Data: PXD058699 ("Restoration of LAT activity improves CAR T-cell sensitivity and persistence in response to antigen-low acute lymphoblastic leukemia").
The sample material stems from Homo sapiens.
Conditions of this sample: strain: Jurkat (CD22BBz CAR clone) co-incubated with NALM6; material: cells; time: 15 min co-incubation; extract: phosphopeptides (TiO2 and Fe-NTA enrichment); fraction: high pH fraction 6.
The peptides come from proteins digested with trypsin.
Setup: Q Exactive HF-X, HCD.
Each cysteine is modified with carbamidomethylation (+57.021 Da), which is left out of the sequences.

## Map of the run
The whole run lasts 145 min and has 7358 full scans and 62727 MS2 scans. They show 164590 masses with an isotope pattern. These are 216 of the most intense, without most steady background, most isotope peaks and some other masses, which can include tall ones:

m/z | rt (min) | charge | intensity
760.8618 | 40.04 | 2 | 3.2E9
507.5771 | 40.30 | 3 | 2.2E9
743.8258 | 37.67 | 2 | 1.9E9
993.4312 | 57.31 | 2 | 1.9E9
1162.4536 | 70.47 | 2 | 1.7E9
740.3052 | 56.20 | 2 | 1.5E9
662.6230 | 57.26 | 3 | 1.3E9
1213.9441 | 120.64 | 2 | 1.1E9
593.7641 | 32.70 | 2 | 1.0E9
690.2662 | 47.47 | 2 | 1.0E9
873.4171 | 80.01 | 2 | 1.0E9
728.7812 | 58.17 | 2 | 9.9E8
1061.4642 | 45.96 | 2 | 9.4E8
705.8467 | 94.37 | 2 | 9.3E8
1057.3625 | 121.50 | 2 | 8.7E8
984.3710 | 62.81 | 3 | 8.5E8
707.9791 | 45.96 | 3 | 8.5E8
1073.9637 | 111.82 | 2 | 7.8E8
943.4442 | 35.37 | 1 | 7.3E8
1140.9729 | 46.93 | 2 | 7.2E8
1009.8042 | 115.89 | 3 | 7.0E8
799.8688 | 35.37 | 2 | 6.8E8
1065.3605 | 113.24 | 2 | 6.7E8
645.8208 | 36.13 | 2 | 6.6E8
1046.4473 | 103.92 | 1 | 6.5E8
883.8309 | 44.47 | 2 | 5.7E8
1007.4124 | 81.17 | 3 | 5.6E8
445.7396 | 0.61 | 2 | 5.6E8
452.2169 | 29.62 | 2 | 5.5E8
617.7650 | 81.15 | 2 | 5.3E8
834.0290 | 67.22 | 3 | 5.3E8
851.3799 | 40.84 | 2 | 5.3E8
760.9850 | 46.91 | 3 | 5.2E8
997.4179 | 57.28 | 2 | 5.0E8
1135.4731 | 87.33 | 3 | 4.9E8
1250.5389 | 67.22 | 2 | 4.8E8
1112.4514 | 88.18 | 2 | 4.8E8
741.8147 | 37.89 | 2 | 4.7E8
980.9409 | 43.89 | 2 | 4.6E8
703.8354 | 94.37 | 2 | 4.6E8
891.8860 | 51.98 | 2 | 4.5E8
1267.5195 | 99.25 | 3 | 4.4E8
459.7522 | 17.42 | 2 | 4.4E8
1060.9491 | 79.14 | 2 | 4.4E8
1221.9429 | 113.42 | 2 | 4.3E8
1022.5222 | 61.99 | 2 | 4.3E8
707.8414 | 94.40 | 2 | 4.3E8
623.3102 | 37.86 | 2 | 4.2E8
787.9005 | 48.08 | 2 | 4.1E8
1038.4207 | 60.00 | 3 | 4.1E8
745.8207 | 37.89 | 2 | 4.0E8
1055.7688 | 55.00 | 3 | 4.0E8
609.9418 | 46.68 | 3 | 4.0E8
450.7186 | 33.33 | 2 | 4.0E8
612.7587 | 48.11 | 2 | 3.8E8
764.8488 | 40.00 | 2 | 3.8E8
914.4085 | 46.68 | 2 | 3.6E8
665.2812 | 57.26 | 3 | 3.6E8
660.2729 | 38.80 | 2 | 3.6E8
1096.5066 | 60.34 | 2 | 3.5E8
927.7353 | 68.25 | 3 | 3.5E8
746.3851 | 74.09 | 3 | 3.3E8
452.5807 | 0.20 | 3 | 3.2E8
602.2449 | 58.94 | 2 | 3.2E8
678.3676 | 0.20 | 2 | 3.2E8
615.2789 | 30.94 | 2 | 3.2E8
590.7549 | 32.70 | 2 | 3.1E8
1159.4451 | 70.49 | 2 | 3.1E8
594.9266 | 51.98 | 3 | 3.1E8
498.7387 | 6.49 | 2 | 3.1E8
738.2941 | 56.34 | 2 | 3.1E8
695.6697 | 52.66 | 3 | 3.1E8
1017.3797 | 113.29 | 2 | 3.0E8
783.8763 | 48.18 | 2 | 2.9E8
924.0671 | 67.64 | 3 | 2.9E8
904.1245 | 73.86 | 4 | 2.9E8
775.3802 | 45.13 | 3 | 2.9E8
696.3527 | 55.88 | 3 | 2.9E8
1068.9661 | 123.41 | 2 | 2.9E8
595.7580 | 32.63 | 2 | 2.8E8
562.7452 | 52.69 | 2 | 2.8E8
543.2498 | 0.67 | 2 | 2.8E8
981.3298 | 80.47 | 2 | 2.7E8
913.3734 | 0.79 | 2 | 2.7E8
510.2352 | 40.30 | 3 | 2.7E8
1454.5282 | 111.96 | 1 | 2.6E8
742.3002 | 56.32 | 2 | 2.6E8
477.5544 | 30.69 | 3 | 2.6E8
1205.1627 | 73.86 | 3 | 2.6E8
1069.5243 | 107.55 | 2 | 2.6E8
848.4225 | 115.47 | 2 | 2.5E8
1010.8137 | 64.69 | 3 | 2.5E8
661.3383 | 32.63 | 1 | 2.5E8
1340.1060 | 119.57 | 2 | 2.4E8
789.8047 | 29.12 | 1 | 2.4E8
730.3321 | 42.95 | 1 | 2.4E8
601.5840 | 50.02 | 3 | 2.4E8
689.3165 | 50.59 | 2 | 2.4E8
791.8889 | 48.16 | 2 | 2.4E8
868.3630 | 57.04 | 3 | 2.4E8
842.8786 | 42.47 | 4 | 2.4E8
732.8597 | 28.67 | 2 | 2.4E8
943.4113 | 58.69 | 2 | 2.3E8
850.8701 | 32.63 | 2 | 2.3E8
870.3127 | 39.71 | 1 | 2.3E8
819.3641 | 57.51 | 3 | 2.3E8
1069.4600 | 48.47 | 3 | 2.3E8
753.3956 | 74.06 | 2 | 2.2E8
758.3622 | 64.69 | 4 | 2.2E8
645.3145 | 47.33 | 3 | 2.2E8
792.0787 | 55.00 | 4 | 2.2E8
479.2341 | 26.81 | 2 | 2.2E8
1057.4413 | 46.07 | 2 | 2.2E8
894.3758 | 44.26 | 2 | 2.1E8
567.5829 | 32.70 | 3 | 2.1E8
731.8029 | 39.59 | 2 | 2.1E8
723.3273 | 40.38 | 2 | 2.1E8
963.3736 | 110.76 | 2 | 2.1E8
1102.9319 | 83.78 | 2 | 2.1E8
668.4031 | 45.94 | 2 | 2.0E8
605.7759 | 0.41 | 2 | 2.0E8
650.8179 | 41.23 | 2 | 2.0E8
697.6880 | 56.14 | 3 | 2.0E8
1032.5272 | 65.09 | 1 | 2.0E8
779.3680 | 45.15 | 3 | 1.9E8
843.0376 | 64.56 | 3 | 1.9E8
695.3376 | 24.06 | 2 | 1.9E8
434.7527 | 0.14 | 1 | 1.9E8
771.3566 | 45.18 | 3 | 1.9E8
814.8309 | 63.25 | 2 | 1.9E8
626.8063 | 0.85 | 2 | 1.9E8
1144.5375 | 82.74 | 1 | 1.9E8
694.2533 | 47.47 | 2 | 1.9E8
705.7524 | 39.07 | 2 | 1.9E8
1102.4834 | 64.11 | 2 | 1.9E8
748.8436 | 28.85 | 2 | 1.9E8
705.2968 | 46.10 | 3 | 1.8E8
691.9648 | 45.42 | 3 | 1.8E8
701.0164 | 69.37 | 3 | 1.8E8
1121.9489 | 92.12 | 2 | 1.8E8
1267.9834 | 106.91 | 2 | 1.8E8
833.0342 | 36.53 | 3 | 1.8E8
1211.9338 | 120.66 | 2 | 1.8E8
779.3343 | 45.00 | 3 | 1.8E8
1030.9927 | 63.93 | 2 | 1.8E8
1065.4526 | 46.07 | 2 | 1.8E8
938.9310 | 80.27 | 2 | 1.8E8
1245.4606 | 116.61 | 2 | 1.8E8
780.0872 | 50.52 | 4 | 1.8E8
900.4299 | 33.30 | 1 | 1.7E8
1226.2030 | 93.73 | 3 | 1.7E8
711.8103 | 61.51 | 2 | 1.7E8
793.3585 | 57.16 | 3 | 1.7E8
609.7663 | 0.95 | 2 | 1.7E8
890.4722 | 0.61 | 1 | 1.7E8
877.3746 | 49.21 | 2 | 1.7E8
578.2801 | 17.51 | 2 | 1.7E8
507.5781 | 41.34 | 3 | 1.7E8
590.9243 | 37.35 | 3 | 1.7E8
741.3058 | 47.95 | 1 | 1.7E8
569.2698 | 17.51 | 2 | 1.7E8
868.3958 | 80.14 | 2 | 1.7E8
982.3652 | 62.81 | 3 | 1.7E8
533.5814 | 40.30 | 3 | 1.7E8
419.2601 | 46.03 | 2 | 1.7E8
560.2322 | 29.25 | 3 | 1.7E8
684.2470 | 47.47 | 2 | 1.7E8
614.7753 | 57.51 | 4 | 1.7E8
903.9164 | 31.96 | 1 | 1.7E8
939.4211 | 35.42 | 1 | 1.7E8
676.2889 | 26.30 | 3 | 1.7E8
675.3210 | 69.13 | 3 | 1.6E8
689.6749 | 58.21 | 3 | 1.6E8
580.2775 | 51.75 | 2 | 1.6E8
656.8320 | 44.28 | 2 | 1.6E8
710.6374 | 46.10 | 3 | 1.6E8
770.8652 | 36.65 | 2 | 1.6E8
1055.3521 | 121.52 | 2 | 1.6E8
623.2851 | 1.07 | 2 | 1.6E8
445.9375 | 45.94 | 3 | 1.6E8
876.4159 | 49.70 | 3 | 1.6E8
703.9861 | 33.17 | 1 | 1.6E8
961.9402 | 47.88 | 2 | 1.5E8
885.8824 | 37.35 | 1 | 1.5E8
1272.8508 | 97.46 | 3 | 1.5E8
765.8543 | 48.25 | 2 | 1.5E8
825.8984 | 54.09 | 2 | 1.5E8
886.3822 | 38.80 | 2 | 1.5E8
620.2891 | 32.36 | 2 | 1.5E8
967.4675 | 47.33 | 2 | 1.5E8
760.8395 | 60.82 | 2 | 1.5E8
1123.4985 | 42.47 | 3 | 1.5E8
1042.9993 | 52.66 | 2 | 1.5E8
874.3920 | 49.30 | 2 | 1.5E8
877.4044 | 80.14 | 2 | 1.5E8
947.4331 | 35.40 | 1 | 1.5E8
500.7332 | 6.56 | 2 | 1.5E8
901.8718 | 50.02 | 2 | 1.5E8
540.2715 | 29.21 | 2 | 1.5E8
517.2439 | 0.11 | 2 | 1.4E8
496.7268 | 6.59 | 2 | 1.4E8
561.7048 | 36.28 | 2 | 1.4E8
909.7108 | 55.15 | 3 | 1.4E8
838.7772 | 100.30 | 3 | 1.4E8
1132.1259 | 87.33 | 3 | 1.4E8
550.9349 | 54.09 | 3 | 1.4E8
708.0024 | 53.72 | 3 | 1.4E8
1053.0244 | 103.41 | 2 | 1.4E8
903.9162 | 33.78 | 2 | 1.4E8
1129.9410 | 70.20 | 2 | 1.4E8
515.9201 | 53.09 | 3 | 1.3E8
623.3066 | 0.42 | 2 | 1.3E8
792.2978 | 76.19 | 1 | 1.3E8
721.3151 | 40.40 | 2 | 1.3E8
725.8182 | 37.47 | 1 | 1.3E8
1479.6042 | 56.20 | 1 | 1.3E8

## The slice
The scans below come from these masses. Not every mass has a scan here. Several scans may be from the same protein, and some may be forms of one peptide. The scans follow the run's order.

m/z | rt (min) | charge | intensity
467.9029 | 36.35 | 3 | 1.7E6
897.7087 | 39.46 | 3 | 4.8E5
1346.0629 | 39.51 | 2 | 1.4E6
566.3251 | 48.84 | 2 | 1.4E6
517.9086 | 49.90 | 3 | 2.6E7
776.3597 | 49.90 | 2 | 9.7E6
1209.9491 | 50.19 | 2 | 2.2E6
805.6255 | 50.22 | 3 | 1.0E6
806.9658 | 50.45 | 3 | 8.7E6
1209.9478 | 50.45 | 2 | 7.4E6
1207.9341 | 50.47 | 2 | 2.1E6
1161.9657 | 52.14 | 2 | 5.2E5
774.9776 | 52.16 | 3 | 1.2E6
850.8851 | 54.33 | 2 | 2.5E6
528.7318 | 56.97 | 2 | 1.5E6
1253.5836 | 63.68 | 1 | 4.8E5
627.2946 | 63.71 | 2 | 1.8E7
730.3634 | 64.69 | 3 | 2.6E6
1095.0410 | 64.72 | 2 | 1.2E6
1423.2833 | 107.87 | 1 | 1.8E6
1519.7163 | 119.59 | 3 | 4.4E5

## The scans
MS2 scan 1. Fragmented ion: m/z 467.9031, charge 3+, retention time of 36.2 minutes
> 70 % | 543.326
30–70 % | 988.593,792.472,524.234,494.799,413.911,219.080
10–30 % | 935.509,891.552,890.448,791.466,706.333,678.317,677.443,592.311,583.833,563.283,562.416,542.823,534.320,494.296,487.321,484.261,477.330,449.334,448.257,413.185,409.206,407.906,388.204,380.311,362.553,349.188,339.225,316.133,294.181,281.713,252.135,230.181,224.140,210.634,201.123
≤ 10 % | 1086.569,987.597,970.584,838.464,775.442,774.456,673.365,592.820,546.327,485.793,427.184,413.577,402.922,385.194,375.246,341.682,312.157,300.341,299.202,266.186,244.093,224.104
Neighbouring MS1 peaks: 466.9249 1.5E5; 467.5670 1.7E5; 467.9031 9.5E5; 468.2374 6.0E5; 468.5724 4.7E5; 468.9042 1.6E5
Best match: M[Oxidation]APPVDDLS[Phospho]PK[Label:2H(4)]K[Label:2H(4)] [0.99]
Fragment ions:
ion	m/z
b(2)	219.080
int. PK[Label:2H(4)]	230.181
b(3)-CH4SO	252.135
y(5)-H3PO4 2+	281.713
int. PPV	294.181
int. PVD	312.157
b(3)	316.133
y(6)-H3PO4 2+	339.225
b(4)-CH4SO	349.188
y(3)	380.311
a(4)	385.194
int. PPVD	409.206
b(4)	413.185
int. PVDD	427.184
b(5)-CH4SO	448.257
y(4)-H3PO4	449.334
y(9)-H3PO4 2+	494.799
int. PPVDD	524.234
y(10)-H3PO4 2+	543.326
y(5)-H3PO4	562.416
b(6)-CH4SO	563.283
y(10) 2+	592.311
y(6)-H3PO4	677.443
y(7)-H3PO4	792.472
y(7)	890.448
y(9)-H3PO4	988.593
y(9)	1086.569

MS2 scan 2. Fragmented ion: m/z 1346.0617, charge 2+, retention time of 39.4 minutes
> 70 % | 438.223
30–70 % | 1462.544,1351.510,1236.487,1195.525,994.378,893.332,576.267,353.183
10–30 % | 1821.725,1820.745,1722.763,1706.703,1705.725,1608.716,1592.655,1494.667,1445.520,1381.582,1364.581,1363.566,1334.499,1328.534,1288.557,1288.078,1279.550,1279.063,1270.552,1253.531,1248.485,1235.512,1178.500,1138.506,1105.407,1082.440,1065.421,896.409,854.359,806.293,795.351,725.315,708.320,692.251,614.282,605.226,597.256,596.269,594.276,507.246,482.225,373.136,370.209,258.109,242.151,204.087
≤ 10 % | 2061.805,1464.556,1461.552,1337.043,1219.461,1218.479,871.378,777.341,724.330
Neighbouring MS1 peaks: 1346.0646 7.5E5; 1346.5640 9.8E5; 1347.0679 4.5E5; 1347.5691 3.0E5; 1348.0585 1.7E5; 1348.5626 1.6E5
Best match: QLQEDQENNLQDNQTSNSS[Phospho]PCR[Label:13C(6)] [0.99]
Fragment ions:
ion	m/z
b(2)	242.151
int. QE	258.109
b(3)-NH3	353.183
b(3)	370.209
int. QED	373.136
y(3)	438.223
b(4)-NH3	482.225
y(4)-H3PO4	507.246
y(5)-H3PO4	594.276
b(5)-H2O	596.269
b(5)-NH3	597.256
y(4)	605.226
b(5)	614.282
y(5)	692.251
y(6)-H3PO4	708.320
b(6)-H2O	724.330
b(6)-NH3	725.315
y(7)-H3PO4	795.351
y(6)	806.293
b(7)-NH3	854.359
b(7)	871.378
y(7)	893.332
y(8)-H3PO4	896.409
y(8)	994.378
b(9)-NH3	1082.440
y(9)-NH3	1105.407
y(10)-H3PO4	1138.506
b(10)-NH3	1195.525
y(10)-H2O	1218.479
y(10)-NH3	1219.461
y(10)	1236.487
y(11)-H3PO4	1253.531
y(11)-NH3	1334.499
p-H2O 2+	1337.043
y(11)	1351.510
y(12)-H3PO4	1381.582
y(12)-H2O	1461.552
y(12)-NH3	1462.544
y(13)-H3PO4	1494.667
y(13)	1592.655
y(14)-H3PO4	1608.716
y(14)	1706.703
y(15)-H3PO4	1722.763
y(15)	1820.745

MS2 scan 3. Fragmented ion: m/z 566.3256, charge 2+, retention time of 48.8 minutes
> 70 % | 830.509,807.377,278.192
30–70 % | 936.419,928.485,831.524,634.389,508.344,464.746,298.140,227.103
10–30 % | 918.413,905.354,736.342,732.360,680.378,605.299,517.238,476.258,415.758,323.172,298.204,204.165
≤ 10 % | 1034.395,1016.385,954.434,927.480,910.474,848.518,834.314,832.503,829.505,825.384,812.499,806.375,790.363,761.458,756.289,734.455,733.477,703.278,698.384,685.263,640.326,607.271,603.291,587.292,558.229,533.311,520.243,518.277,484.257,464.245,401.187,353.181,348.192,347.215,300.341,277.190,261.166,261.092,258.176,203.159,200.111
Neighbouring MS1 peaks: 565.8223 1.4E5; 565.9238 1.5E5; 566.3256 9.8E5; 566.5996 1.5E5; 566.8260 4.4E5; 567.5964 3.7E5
Best match: AK[Label:2H(4)]PVGS[Phospho]PLFK[Label:2H(4)] [0.50]
Fragment ions:
ion	m/z
b(2)	204.165
y(2)	298.204
y(8)-H3PO4 2+	415.758
y(8) 2+	464.746
y(4)	508.344
y(6)-H3PO4	634.389
y(6)	732.360
y(8)-H3PO4	830.509
y(8)-H2O	910.474
y(8)	928.485

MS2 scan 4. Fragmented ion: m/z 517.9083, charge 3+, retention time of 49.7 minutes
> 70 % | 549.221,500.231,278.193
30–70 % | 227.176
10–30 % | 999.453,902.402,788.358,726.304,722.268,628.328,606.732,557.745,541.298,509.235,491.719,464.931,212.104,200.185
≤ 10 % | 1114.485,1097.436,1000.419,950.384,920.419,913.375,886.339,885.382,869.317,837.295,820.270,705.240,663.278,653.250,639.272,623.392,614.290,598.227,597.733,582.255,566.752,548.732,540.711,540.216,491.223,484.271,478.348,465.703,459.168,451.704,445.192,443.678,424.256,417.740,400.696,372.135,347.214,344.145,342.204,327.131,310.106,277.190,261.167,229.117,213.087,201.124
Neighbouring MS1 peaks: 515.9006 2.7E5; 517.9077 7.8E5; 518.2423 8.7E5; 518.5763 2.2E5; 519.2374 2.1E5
Best match: LLIDPNCSGHS[Phospho]PR[Label:13C(6)] [0.99]
Fragment ions:
ion	m/z
int. ID-CO	201.124
int. PN	212.104
int. DP	213.087
b(2)	227.176
int. ID	229.117
y(2)-NH3	261.167
y(2)	278.193
int. DPN	327.131
int. LID	342.204
y(3)-H3PO4	347.214
int. PNC	372.135
y(7) 2+	443.678
y(3)	445.192
y(8)-H3PO4 2+	451.704
int. PNCS	459.168
y(4)-H3PO4	484.271
y(9)-H3PO4 2+	500.231
y(9)-H2O 2+	540.216
y(9)-NH3 2+	540.711
y(5)-H3PO4	541.298
y(9) 2+	549.221
y(10)-H3PO4 2+	557.745
y(4)	582.255
y(10)-H2O 2+	597.733
y(10)-NH3 2+	598.227
y(10) 2+	606.732
y(11)-H3PO4 2+	614.290
y(6)-H3PO4	628.328
y(5)	639.272
int. PNCSGH	653.250
y(11) 2+	663.278
y(6)	726.304
y(7)-H3PO4	788.358
y(7)-NH3	869.317
y(7)	886.339
y(8)-H3PO4	902.402
y(9)-H3PO4	999.453
y(9)	1097.436
y(10)-H3PO4	1114.485

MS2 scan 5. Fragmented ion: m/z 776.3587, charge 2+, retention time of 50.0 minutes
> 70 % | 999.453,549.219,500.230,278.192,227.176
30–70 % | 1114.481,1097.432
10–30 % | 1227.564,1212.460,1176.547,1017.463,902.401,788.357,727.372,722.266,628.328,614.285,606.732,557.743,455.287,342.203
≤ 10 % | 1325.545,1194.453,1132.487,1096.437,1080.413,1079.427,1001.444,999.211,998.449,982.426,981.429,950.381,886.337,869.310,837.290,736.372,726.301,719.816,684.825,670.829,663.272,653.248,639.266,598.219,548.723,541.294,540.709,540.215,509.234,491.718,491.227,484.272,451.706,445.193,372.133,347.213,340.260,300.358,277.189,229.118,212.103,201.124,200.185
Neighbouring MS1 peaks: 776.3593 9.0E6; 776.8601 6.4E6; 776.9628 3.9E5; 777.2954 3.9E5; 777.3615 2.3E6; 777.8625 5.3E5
Same neutral mass as scan 4, at another charge and at about the same time. Shared peaks include that scan's y(3), y(5), y(6), y(7), y(9), y(9) 2+, y(10) 2+ and y(11) 2+.
Best match: LLIDPNCSGHS[Phospho]PR[Label:13C(6)] [0.99]
Fragment ions:
ion	m/z
int. ID-CO	201.124
int. PN	212.103
b(2)	227.176
int. ID	229.118
y(2)	278.192
b(3)	340.260
int. LID	342.203
y(3)-H3PO4	347.213
int. PNC	372.133
y(3)	445.193
y(8)-H3PO4 2+	451.706
b(4)	455.287
y(4)-H3PO4	484.272
y(9)-H3PO4 2+	500.230
y(9)-H2O 2+	540.215
y(9)-NH3 2+	540.709
y(5)-H3PO4	541.294
y(9) 2+	549.219
y(10)-H3PO4 2+	557.743
y(10)-NH3 2+	598.219
y(10) 2+	606.732
y(11)-H3PO4 2+	614.285
y(6)-H3PO4	628.328
y(5)	639.266
int. PNCSGH	653.248
y(11) 2+	663.272
y(12)-H3PO4 2+	670.829
y(12) 2+	719.816
y(6)	726.301
p-H3PO4 2+	727.372
y(7)-H3PO4	788.357
y(7)-NH3	869.310
y(7)	886.337
y(8)-H3PO4	902.401
y(9)-H3PO4	999.453
y(9)-H2O	1079.427
y(9)-NH3	1080.413
y(9)	1097.432
y(10)-H3PO4	1114.481
b(11)-H3PO4	1176.547
y(10)-H2O	1194.453
y(10)	1212.460
y(11)-H3PO4	1227.564
y(11)	1325.545

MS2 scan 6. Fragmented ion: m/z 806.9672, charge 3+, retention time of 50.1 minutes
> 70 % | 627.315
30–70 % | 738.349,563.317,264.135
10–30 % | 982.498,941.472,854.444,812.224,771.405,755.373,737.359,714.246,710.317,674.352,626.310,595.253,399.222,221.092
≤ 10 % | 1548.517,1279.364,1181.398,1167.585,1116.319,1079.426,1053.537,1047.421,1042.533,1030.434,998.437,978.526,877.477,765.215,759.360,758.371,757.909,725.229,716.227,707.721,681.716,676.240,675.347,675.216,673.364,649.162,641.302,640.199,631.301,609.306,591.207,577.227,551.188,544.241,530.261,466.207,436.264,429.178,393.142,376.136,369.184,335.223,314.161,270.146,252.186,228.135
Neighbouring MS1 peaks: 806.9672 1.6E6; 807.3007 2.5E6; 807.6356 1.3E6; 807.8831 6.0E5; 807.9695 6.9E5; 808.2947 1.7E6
Best match: YGGDS[Phospho]DHPS[Phospho]DGETSVQPMM[Oxidation]TK[Label:2H(4)] [0.85]; or YGGDS[Phospho]DHPS[Phospho]DGETSVQPM[Oxidation]MTK[Label:2H(4)] [0.10]
Fragment ions (top candidate):
ion	m/z
b(2)	221.092
int. VQ	228.135
y(2)	252.186
y(5) 2+	314.161
y(3)-CH4SO	335.223
y(6)-H2O 2+	369.184
int. PMM[Oxidation]	376.136
b(4)	393.142
y(3)	399.222
y(4)	530.261
y(5)-CH4SO	563.317
y(5)-H2O	609.306
y(5)	627.315
b(12)-H3PO4 2+	640.199
b(7)-H3PO4	714.246
y(6)-H2O	737.359
y(6)-NH3	738.349
y(6)	755.373
b(7)	812.224
y(7)	854.444
y(8)-CH4SO	877.477
y(8)	941.472
y(9)-CH4SO	978.526
y(9)	1042.533
y(20)-H3PO4 2+	1079.426

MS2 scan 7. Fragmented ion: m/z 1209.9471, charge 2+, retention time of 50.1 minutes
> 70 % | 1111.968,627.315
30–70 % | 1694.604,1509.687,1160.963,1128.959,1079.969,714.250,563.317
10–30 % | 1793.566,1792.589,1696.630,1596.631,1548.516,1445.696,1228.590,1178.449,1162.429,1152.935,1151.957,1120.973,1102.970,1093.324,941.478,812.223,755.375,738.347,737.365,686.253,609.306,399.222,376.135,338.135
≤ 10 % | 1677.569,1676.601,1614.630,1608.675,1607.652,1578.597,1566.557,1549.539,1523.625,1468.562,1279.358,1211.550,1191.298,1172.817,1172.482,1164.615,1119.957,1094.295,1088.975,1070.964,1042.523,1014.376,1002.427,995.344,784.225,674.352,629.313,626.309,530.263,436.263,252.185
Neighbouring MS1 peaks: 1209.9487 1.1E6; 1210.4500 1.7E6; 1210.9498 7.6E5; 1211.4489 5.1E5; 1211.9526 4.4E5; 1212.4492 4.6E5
The same neutral mass as scan 6, at another charge and at about the same time. Recurring here: scan 6's b(7), y(2), y(3), y(4), y(5), y(6), y(8) and y(9).
Best match: YGGDS[Phospho]DHPS[Phospho]DGETSVQPMM[Oxidation]TK[Label:2H(4)] [0.90]
Fragment ions:
ion	m/z
y(2)	252.185
int. PMM[Oxidation]	376.135
y(3)	399.222
y(4)	530.263
y(5)-CH4SO	563.317
y(5)-H2O	609.306
y(5)	627.315
b(7)-H3PO4	714.250
y(6)-H2O	737.365
y(6)-NH3	738.347
y(6)	755.375
b(7)	812.223
y(8)	941.478
y(9)	1042.523
b(10)-H3PO4	1093.324
p-H3PO4 2+	1160.963
b(10)	1191.298
y(11)-NH3	1211.550
y(11)	1228.590
y(14)-H3PO4	1509.687
b(15)-H3PO4	1566.557
y(14)	1607.652
b(16)-H3PO4	1694.604
b(16)	1792.589

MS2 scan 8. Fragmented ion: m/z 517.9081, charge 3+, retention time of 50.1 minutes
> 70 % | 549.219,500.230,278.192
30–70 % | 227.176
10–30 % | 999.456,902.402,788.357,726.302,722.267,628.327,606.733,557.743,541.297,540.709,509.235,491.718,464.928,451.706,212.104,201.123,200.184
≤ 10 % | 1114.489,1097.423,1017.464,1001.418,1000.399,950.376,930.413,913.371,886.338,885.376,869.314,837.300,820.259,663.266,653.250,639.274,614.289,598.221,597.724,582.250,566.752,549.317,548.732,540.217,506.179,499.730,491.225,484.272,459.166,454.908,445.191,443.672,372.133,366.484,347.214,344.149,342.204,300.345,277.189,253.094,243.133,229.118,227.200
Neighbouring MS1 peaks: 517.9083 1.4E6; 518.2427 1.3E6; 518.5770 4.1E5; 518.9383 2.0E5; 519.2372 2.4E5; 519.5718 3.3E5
The same neutral mass as scan 5, at another charge and at about the same time. Shared peaks include scan 5's y(3), y(5), y(6), y(7), y(9), y(9) 2+, y(10) 2+ and y(11) 2+.
Best match: LLIDPNCSGHS[Phospho]PR[Label:13C(6)] [0.99]
Fragment ions:
ion	m/z
int. ID-CO	201.123
int. PN	212.104
b(2)	227.176
int. ID	229.118
y(2)	278.192
int. LID	342.204
y(3)-H3PO4	347.214
int. PNC	372.133
y(7) 2+	443.672
y(3)	445.191
y(8)-H3PO4 2+	451.706
int. PNCS	459.166
y(4)-H3PO4	484.272
y(9)-H3PO4 2+	500.230
y(9)-H2O 2+	540.217
y(9)-NH3 2+	540.709
y(5)-H3PO4	541.297
y(9) 2+	549.219
y(10)-H3PO4 2+	557.743
y(4)	582.250
y(10)-H2O 2+	597.724
y(10)-NH3 2+	598.221
y(10) 2+	606.733
y(11)-H3PO4 2+	614.289
y(6)-H3PO4	628.327
y(5)	639.274
int. PNCSGH	653.250
y(11) 2+	663.266
y(6)	726.302
y(7)-H3PO4	788.357
y(7)-NH3	869.314
y(7)	886.338
y(8)-H3PO4	902.402
y(9)-H3PO4	999.456
y(9)	1097.423
y(10)-H3PO4	1114.489

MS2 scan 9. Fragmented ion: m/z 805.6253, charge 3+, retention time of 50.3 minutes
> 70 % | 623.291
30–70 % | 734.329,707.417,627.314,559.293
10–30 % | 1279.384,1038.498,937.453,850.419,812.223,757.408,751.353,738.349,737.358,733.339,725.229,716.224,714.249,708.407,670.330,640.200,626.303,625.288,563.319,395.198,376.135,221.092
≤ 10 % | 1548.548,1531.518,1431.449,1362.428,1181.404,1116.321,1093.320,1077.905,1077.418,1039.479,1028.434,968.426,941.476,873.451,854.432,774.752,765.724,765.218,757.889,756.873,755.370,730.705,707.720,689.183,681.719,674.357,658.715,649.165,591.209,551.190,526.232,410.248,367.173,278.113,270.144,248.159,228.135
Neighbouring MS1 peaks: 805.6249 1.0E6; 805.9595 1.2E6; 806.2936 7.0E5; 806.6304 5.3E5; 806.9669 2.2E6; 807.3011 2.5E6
Compared with scan 7, this peptide measures about 4.03 Da lighter. The peaks in common include scan 7's b(7). Shifted by that mass: scan 7's y(2) to 248.159, y(3) to 395.198, y(4) to 526.232, y(5) to 623.291, y(6) to 751.353.
Best match: YGGDS[Phospho]DHPS[Phospho]DGETSVQPMM[Oxidation]TK [0.85]; or YGGDS[Phospho]DHPS[Phospho]DGETSVQPM[Oxidation]MTK [0.15]
Fragment ions (top candidate):
ion	m/z
b(2)	221.092
int. VQ	228.135
y(2)	248.159
b(3)	278.113
y(6)-H2O 2+	367.173
int. PMM[Oxidation]	376.135
y(3)	395.198
y(4)	526.232
y(5)-CH4SO	559.293
y(5)	623.291
b(12)-H3PO4 2+	640.200
b(12) 2+	689.183
b(7)-H3PO4	714.249
b(13)-H2O 2+	730.705
y(6)-H2O	733.339
y(6)-NH3	734.329
y(6)	751.353
b(7)	812.223
y(7)	850.419
y(8)-CH4SO	873.451
y(8)	937.453
y(9)	1038.498
y(20)-H3PO4 2+	1077.418
b(10)-H3PO4	1093.320
b(12)-H3PO4	1279.384

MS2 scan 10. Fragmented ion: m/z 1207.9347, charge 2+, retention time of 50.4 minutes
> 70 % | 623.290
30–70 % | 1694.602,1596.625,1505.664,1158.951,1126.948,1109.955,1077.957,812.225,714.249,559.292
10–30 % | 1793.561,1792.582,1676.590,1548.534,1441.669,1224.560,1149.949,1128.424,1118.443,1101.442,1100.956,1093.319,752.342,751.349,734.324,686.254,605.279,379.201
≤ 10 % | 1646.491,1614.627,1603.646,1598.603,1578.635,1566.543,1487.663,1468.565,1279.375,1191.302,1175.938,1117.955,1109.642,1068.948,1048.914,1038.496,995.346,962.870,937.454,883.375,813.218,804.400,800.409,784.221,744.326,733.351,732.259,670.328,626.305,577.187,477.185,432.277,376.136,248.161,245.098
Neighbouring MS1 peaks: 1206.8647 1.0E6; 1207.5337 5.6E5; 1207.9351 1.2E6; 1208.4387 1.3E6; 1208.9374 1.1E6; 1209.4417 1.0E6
The same neutral mass as scan 9, in a different charge state and at about the same time. A modification may sit on another residue here, which would move the fragments between the two sites. Recurring here: scan 9's b(7), y(2), y(5), y(6), y(8) and y(9).
Best match: YGGDS[Phospho]DHPS[Phospho]DGETSVQPM[Oxidation]MTK [0.85]; or YGGDS[Phospho]DHPS[Phospho]DGETSVQPMM[Oxidation]TK [0.10]
Fragment ions (top candidate):
ion	m/z
int. PM[Oxidation]	245.098
y(2)	248.161
int. PM[Oxidation]M	376.136
y(3)	379.201
int. PM[Oxidation]MT	477.185
y(5)-CH4SO	559.292
b(6)-H3PO4	577.187
y(5)-H2O	605.279
y(5)	623.290
b(7)-H3PO4	714.249
y(6)-NH3	734.324
y(6)	751.349
b(7)	812.225
y(8)	937.454
y(17)-H3PO4 2+	962.870
y(9)	1038.496
b(10)-H3PO4	1093.319
p-H3PO4 2+	1158.951
p-CH4SO 2+	1175.938
b(10)	1191.302
y(11)	1224.560
y(14)-H3PO4	1505.664
b(15)-H3PO4	1566.543
y(14)	1603.646
b(15)-H2O	1646.491
b(16)-H3PO4	1694.602
b(16)	1792.582

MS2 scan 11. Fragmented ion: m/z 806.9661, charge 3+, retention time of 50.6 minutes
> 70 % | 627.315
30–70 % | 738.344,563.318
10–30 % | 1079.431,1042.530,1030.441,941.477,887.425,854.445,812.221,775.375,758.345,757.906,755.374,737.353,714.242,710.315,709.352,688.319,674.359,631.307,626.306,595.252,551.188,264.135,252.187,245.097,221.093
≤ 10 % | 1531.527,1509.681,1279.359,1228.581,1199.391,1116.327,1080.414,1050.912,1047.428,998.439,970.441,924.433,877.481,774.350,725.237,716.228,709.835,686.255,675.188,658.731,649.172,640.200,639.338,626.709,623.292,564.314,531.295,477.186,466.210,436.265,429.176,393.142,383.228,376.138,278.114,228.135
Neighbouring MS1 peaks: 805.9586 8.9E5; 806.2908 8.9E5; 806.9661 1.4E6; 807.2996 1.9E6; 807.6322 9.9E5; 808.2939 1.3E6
The same neutral mass as scan 7, at another charge and at about the same time. A modification may sit on another residue here, which would move the fragments between the two sites. Recurring here: that scan's b(7), y(2), y(5), y(6), y(8), y(9) and y(11).
Best match: YGGDS[Phospho]DHPS[Phospho]DGETSVQPM[Oxidation]MTK[Label:2H(4)] [0.85]; or YGGDS[Phospho]DHPS[Phospho]DGETSVQPMM[Oxidation]TK[Label:2H(4)] [0.10]
Fragment ions (top candidate):
ion	m/z
b(2)	221.093
int. VQ	228.135
int. PM[Oxidation]	245.097
y(2)	252.187
b(3)	278.114
int. PM[Oxidation]M	376.138
y(3)	383.228
b(4)	393.142
int. PM[Oxidation]MT	477.186
y(5)-CH4SO	563.318
y(5)	627.315
b(12)-H3PO4 2+	640.200
b(7)-H3PO4	714.242
y(6)-NH3	738.344
y(6)	755.374
b(7)	812.221
y(7)	854.445
y(8)-CH4SO	877.481
y(8)	941.477
y(9)	1042.530
y(19)-H3PO4 2+	1050.912
y(20)-H3PO4 2+	1079.431
y(11)	1228.581
y(14)-H3PO4	1509.681

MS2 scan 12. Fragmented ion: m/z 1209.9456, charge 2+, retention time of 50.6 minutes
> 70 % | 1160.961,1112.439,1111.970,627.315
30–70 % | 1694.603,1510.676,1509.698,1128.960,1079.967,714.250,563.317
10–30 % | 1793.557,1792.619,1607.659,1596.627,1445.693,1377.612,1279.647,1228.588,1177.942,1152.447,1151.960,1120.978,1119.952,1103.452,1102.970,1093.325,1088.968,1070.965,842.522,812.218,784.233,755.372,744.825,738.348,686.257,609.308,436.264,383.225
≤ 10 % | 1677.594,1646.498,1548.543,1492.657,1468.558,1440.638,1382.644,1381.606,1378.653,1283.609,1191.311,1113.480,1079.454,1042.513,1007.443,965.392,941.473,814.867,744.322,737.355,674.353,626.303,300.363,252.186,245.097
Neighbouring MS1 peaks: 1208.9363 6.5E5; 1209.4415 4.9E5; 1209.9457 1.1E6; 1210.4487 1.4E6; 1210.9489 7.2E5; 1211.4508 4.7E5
Same neutral mass as scan 11, at another charge and at about the same time. Recurring here: scan 11's b(7), y(2), y(3), y(5), y(6), y(8), y(9) and y(11).
Best match: YGGDS[Phospho]DHPS[Phospho]DGETSVQPM[Oxidation]MTK[Label:2H(4)] [0.90]
Fragment ions:
ion	m/z
y(2)	252.186
y(3)	383.225
y(5)-CH4SO	563.317
y(5)-H2O	609.308
y(5)	627.315
b(7)-H3PO4	714.250
y(6)-H2O	737.355
y(6)-NH3	738.348
y(6)	755.372
a(7)	784.233
b(7)	812.218
y(8)	941.473
y(9)	1042.513
b(10)-H3PO4	1093.325
p-H3PO4 2+	1160.961
p-CH4SO 2+	1177.942
b(10)	1191.311
y(11)	1228.588
y(14)-H3PO4	1509.698
y(14)	1607.659
b(15)-H2O	1646.498
b(16)-H3PO4	1694.603

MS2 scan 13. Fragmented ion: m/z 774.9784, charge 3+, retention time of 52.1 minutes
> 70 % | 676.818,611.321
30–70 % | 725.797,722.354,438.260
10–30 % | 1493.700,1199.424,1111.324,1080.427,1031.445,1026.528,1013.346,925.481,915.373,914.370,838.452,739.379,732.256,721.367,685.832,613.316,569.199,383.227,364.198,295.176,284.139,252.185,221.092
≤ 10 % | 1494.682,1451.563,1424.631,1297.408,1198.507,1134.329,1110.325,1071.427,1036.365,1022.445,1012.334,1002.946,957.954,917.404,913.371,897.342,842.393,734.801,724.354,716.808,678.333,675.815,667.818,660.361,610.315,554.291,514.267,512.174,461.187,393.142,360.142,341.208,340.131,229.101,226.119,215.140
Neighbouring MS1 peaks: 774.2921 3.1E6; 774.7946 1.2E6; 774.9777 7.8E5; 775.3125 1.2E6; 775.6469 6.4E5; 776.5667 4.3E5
Against scan 11, this peptide measures about 95.96 Da lighter. Shared peaks include scan 11's b(2), b(4), y(2) and y(3).
Best match: YGGDSDHPS[Phospho]DGETSVQPMMTK[Label:2H(4)] [0.95]
Fragment ions:
ion	m/z
b(2)	221.092
int. QP	226.119
int. PM	229.101
y(2)	252.185
int. PMM	360.142
y(3)	383.227
b(4)	393.142
int. PMMT	461.187
y(4)	514.267
y(5)	611.321
y(6)-H2O	721.367
y(6)-NH3	722.354
b(7)	732.256
y(6)	739.379
y(7)	838.452
y(16)-H2O 2+	913.371
y(8)	925.481
y(9)	1026.528
y(20)-H3PO4 2+	1031.445
b(19) 2+	1036.365
y(20)-H2O 2+	1071.427
y(20) 2+	1080.427
b(12)-H3PO4	1199.424
b(12)	1297.408
y(14)-H3PO4	1493.700

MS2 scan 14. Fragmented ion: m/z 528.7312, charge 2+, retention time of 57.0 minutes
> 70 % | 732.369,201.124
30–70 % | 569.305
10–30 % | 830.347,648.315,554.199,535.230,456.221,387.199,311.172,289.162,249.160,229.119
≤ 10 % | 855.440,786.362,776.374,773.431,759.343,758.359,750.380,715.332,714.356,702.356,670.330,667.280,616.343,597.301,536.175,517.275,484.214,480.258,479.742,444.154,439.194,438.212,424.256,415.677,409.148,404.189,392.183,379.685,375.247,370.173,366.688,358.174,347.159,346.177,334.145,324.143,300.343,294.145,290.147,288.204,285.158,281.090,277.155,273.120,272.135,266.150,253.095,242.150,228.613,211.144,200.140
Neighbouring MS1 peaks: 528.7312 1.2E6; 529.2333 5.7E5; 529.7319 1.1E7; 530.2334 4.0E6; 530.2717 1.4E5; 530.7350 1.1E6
Best match: S[Phospho]LQLMDNR [0.99]
Fragment ions:
ion	m/z
a(2)	253.095
y(2)-NH3	272.135
b(2)	281.090
y(2)	289.162
b(3)-H3PO4	311.172
y(6)-H2O 2+	379.685
y(3)	404.189
b(3)	409.148
b(4)-H3PO4	424.256
p-H3PO4 2+	479.742
y(4)	535.230
y(5)	648.315
b(6)-H3PO4	670.330
y(6)-H2O	758.359
y(6)-NH3	759.343
y(6)	776.374

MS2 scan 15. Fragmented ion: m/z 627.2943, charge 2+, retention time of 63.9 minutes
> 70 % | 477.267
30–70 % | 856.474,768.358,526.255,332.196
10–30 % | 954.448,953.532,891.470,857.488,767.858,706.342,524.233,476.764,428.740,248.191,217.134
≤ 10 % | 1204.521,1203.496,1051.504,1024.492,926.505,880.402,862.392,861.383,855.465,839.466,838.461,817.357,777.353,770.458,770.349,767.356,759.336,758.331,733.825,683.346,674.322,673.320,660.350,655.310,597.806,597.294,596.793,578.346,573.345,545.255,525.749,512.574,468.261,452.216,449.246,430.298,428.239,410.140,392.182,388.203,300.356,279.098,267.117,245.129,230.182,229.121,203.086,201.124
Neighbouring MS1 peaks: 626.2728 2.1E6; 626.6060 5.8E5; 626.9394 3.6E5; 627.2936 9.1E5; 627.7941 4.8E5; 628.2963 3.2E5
Best match: MAPPVDDLS[Phospho]PK[Label:2H(4)] [0.99]
Fragment ions:
ion	m/z
int. DL-CO	201.124
b(2)	203.086
int. DL	229.121
y(2)-H2O	230.182
y(2)	248.191
y(8)-H3PO4 2+	428.740
y(4)-H3PO4	430.298
y(9)-H3PO4 2+	477.267
int. PPVDD	524.233
y(9) 2+	526.255
y(6)-H3PO4	660.350
y(6)	758.331
y(8)-H3PO4	856.474
y(9)-H3PO4	953.532
y(8)	954.448
y(9)	1051.504

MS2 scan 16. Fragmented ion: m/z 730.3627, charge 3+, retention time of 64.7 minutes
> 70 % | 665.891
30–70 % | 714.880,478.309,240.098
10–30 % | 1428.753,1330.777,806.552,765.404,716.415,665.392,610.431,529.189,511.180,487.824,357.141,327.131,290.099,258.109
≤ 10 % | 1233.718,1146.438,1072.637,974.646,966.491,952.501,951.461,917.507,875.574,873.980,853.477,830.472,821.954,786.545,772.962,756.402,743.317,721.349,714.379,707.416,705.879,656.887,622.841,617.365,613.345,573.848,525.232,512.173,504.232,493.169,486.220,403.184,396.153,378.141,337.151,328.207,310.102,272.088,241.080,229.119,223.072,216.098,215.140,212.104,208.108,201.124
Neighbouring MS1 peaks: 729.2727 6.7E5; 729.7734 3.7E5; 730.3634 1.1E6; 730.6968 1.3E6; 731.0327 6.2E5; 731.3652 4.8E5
Best match: EQSSDLTPSGDVS[Phospho]PVK[Label:2H(4)]PLSR[Label:13C(6)] [0.99]
Fragment ions:
ion	m/z
int. LS	201.124
int. LT	215.140
int. QS	216.098
int. DL	229.119
b(2)-H2O	240.098
b(2)-NH3	241.080
b(2)	258.109
int. SSD-H2O	272.088
int. SSD	290.099
b(3)-H2O	327.131
int. PSGD	357.141
int. SSDL	403.184
y(4)	478.309
y(9)-H3PO4 2+	487.824
b(5)-H2O	529.189
y(11)-H3PO4 2+	573.848
y(5)	610.431
y(12)-H3PO4 2+	617.365
y(11) 2+	622.841
y(13)-H3PO4 2+	665.891
y(13)-H2O 2+	705.879
y(13) 2+	714.880
y(14)-H3PO4 2+	716.415
b(7)-H2O	743.317
y(14)-H2O 2+	756.402
y(14) 2+	765.404
y(15)-H3PO4 2+	772.962
y(7)	806.552
y(15) 2+	821.954
y(16)-H3PO4 2+	830.472
y(17)-H3PO4 2+	873.980
y(8)-H3PO4	875.574
y(18)-H3PO4 2+	917.507
y(18) 2+	966.491
y(9)-H3PO4	974.646
y(12)-H3PO4	1233.718
y(13)-H3PO4	1330.777
y(13)	1428.753

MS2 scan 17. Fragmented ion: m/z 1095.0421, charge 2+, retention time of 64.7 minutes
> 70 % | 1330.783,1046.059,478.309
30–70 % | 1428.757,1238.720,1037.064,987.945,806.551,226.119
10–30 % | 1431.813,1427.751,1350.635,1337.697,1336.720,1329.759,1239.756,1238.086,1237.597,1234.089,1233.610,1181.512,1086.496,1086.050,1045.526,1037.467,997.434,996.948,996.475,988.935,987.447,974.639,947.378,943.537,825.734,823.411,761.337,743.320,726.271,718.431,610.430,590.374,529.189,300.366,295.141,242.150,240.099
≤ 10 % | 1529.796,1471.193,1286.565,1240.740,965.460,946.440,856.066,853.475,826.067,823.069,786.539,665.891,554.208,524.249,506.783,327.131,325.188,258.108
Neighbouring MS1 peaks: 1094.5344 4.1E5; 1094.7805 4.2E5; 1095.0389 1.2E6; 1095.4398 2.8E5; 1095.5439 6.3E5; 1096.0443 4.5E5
The same neutral mass as scan 16, at another charge and at about the same time. Shared peaks include that scan's b(2), y(4), y(5), y(7) and y(13).
Best match: EQSSDLTPSGDVS[Phospho]PVK[Label:2H(4)]PLSR[Label:13C(6)] [0.90]
Fragment ions:
ion	m/z
b(2)-H2O	240.099
b(2)	258.108
b(3)-H2O	327.131
y(4)	478.309
b(5)-H2O	529.189
y(5)	610.430
y(13)-H3PO4 2+	665.891
b(7)-H2O	743.320
b(7)	761.337
y(7)	806.551
y(9)-H3PO4	974.639
b(19)-NH3 2+	996.475
p-H3PO4 2+	1046.059
p-H2O 2+	1086.050
y(13)-H3PO4	1330.783
y(13)	1428.757
y(14)-H3PO4	1431.813
y(14)	1529.796

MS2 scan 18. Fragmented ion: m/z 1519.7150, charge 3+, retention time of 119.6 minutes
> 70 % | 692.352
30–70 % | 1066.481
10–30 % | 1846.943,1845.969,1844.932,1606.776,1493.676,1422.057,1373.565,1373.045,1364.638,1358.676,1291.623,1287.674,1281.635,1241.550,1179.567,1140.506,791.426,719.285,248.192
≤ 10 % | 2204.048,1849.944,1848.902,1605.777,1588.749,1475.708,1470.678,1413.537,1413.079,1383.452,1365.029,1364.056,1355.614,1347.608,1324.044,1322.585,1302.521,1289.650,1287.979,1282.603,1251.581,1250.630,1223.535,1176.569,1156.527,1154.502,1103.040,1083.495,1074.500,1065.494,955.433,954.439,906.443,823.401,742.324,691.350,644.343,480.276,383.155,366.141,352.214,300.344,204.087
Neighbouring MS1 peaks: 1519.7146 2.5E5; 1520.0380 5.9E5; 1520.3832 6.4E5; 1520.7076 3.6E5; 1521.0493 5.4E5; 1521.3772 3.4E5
Best match: QLES[Phospho]TEFNK[Label:2H(4)]SNLEVVDTSTFGPESNILENAICDVPDQNSK[Label:2H(4)] [0.25]; or QLESTEFNK[Label:2H(4)]SNLEVVDTS[Phospho]TFGPESNILENAICDVPDQNSK[Label:2H(4)] [0.20]; or QLEST[Phospho]EFNK[Label:2H(4)]SNLEVVDTSTFGPESNILENAICDVPDQNSK[Label:2H(4)] [0.10]; or QLESTEFNK[Label:2H(4)]SNLEVVDT[Phospho]STFGPESNILENAICDVPDQNSK[Label:2H(4)] [0.10]
Fragment ions (top candidate):
ion	m/z
y(3)	352.214
y(4)	480.276
y(6)	692.352
y(7)	791.426
y(8)	906.443
y(19)-NH3 2+	1065.494
y(9)	1066.481
y(10)	1179.567
y(12)-NH3	1347.608
y(12)	1364.638
y(13)	1493.676
y(14)-H2O	1588.749
y(14)	1606.776
y(20)	2204.048

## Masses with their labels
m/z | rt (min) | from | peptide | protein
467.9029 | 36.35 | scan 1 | M[Oxidation]APPVDDLS[Phospho]PK[Label:2H(4)]K[Label:2H(4)] | PHF3
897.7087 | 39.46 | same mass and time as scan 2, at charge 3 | QLQEDQENNLQDNQTSNSS[Phospho]PCR[Label:13C(6)] | PHF3
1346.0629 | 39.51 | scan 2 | QLQEDQENNLQDNQTSNSS[Phospho]PCR[Label:13C(6)] | PHF3
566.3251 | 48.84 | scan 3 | AK[Label:2H(4)]PVGS[Phospho]PLFK[Label:2H(4)] (only a guess) | PHF3, if the peptide is right
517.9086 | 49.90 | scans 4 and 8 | LLIDPNCSGHS[Phospho]PR[Label:13C(6)] | DGCR8
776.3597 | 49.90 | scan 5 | LLIDPNCSGHS[Phospho]PR[Label:13C(6)] | DGCR8
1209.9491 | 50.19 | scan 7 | YGGDS[Phospho]DHPS[Phospho]DGETSVQPMM[Oxidation]TK[Label:2H(4)] | DGCR8
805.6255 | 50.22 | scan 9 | YGGDS[Phospho]DHPS[Phospho]DGETSVQPMM[Oxidation]TK (site uncertain) | DGCR8
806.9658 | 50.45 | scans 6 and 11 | YGGDS[Phospho]DHPS[Phospho]DGETSVQPM[Oxidation]MTK[Label:2H(4)] (site uncertain) | DGCR8
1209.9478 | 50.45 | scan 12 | YGGDS[Phospho]DHPS[Phospho]DGETSVQPM[Oxidation]MTK[Label:2H(4)] | DGCR8
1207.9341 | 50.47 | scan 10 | YGGDS[Phospho]DHPS[Phospho]DGETSVQPM[Oxidation]MTK (site uncertain) | DGCR8
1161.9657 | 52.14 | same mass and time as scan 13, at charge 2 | YGGDSDHPS[Phospho]DGETSVQPMMTK[Label:2H(4)] | DGCR8
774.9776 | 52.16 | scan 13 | YGGDSDHPS[Phospho]DGETSVQPMMTK[Label:2H(4)] | DGCR8
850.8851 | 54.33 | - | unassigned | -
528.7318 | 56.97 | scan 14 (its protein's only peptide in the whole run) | S[Phospho]LQLMDNR | DOCK5 (rests on one peptide)
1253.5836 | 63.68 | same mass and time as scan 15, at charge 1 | MAPPVDDLS[Phospho]PK[Label:2H(4)] | PHF3
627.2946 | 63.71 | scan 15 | MAPPVDDLS[Phospho]PK[Label:2H(4)] | PHF3
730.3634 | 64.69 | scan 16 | EQSSDLTPSGDVS[Phospho]PVK[Label:2H(4)]PLSR[Label:13C(6)] | DGCR8
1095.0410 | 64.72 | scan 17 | EQSSDLTPSGDVS[Phospho]PVK[Label:2H(4)]PLSR[Label:13C(6)] | DGCR8
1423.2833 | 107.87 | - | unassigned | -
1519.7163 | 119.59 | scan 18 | QLES[Phospho]TEFNK[Label:2H(4)]SNLEVVDTSTFGPESNILENAICDVPDQNSK[Label:2H(4)] (only a guess) | PHF3, if the peptide is right

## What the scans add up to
- Scans 1, 2 and 15: 3 peptides of PHD finger protein 3 (PHF3, Q92576). These scans cover residues 1125-1136 and 1596-1617 of its 2039 residues. Scans 3 and 18 may belong here too.
- Scans 4, 5, 6, 7, 8, 9, 10, 11, 12, 13, 16 and 17: 3 peptides of Microprocessor complex subunit DGCR8 (DGCR8, Q8WYQ5). These scans cover residues 85-97, 267-287 and 365-384 of its 773 residues.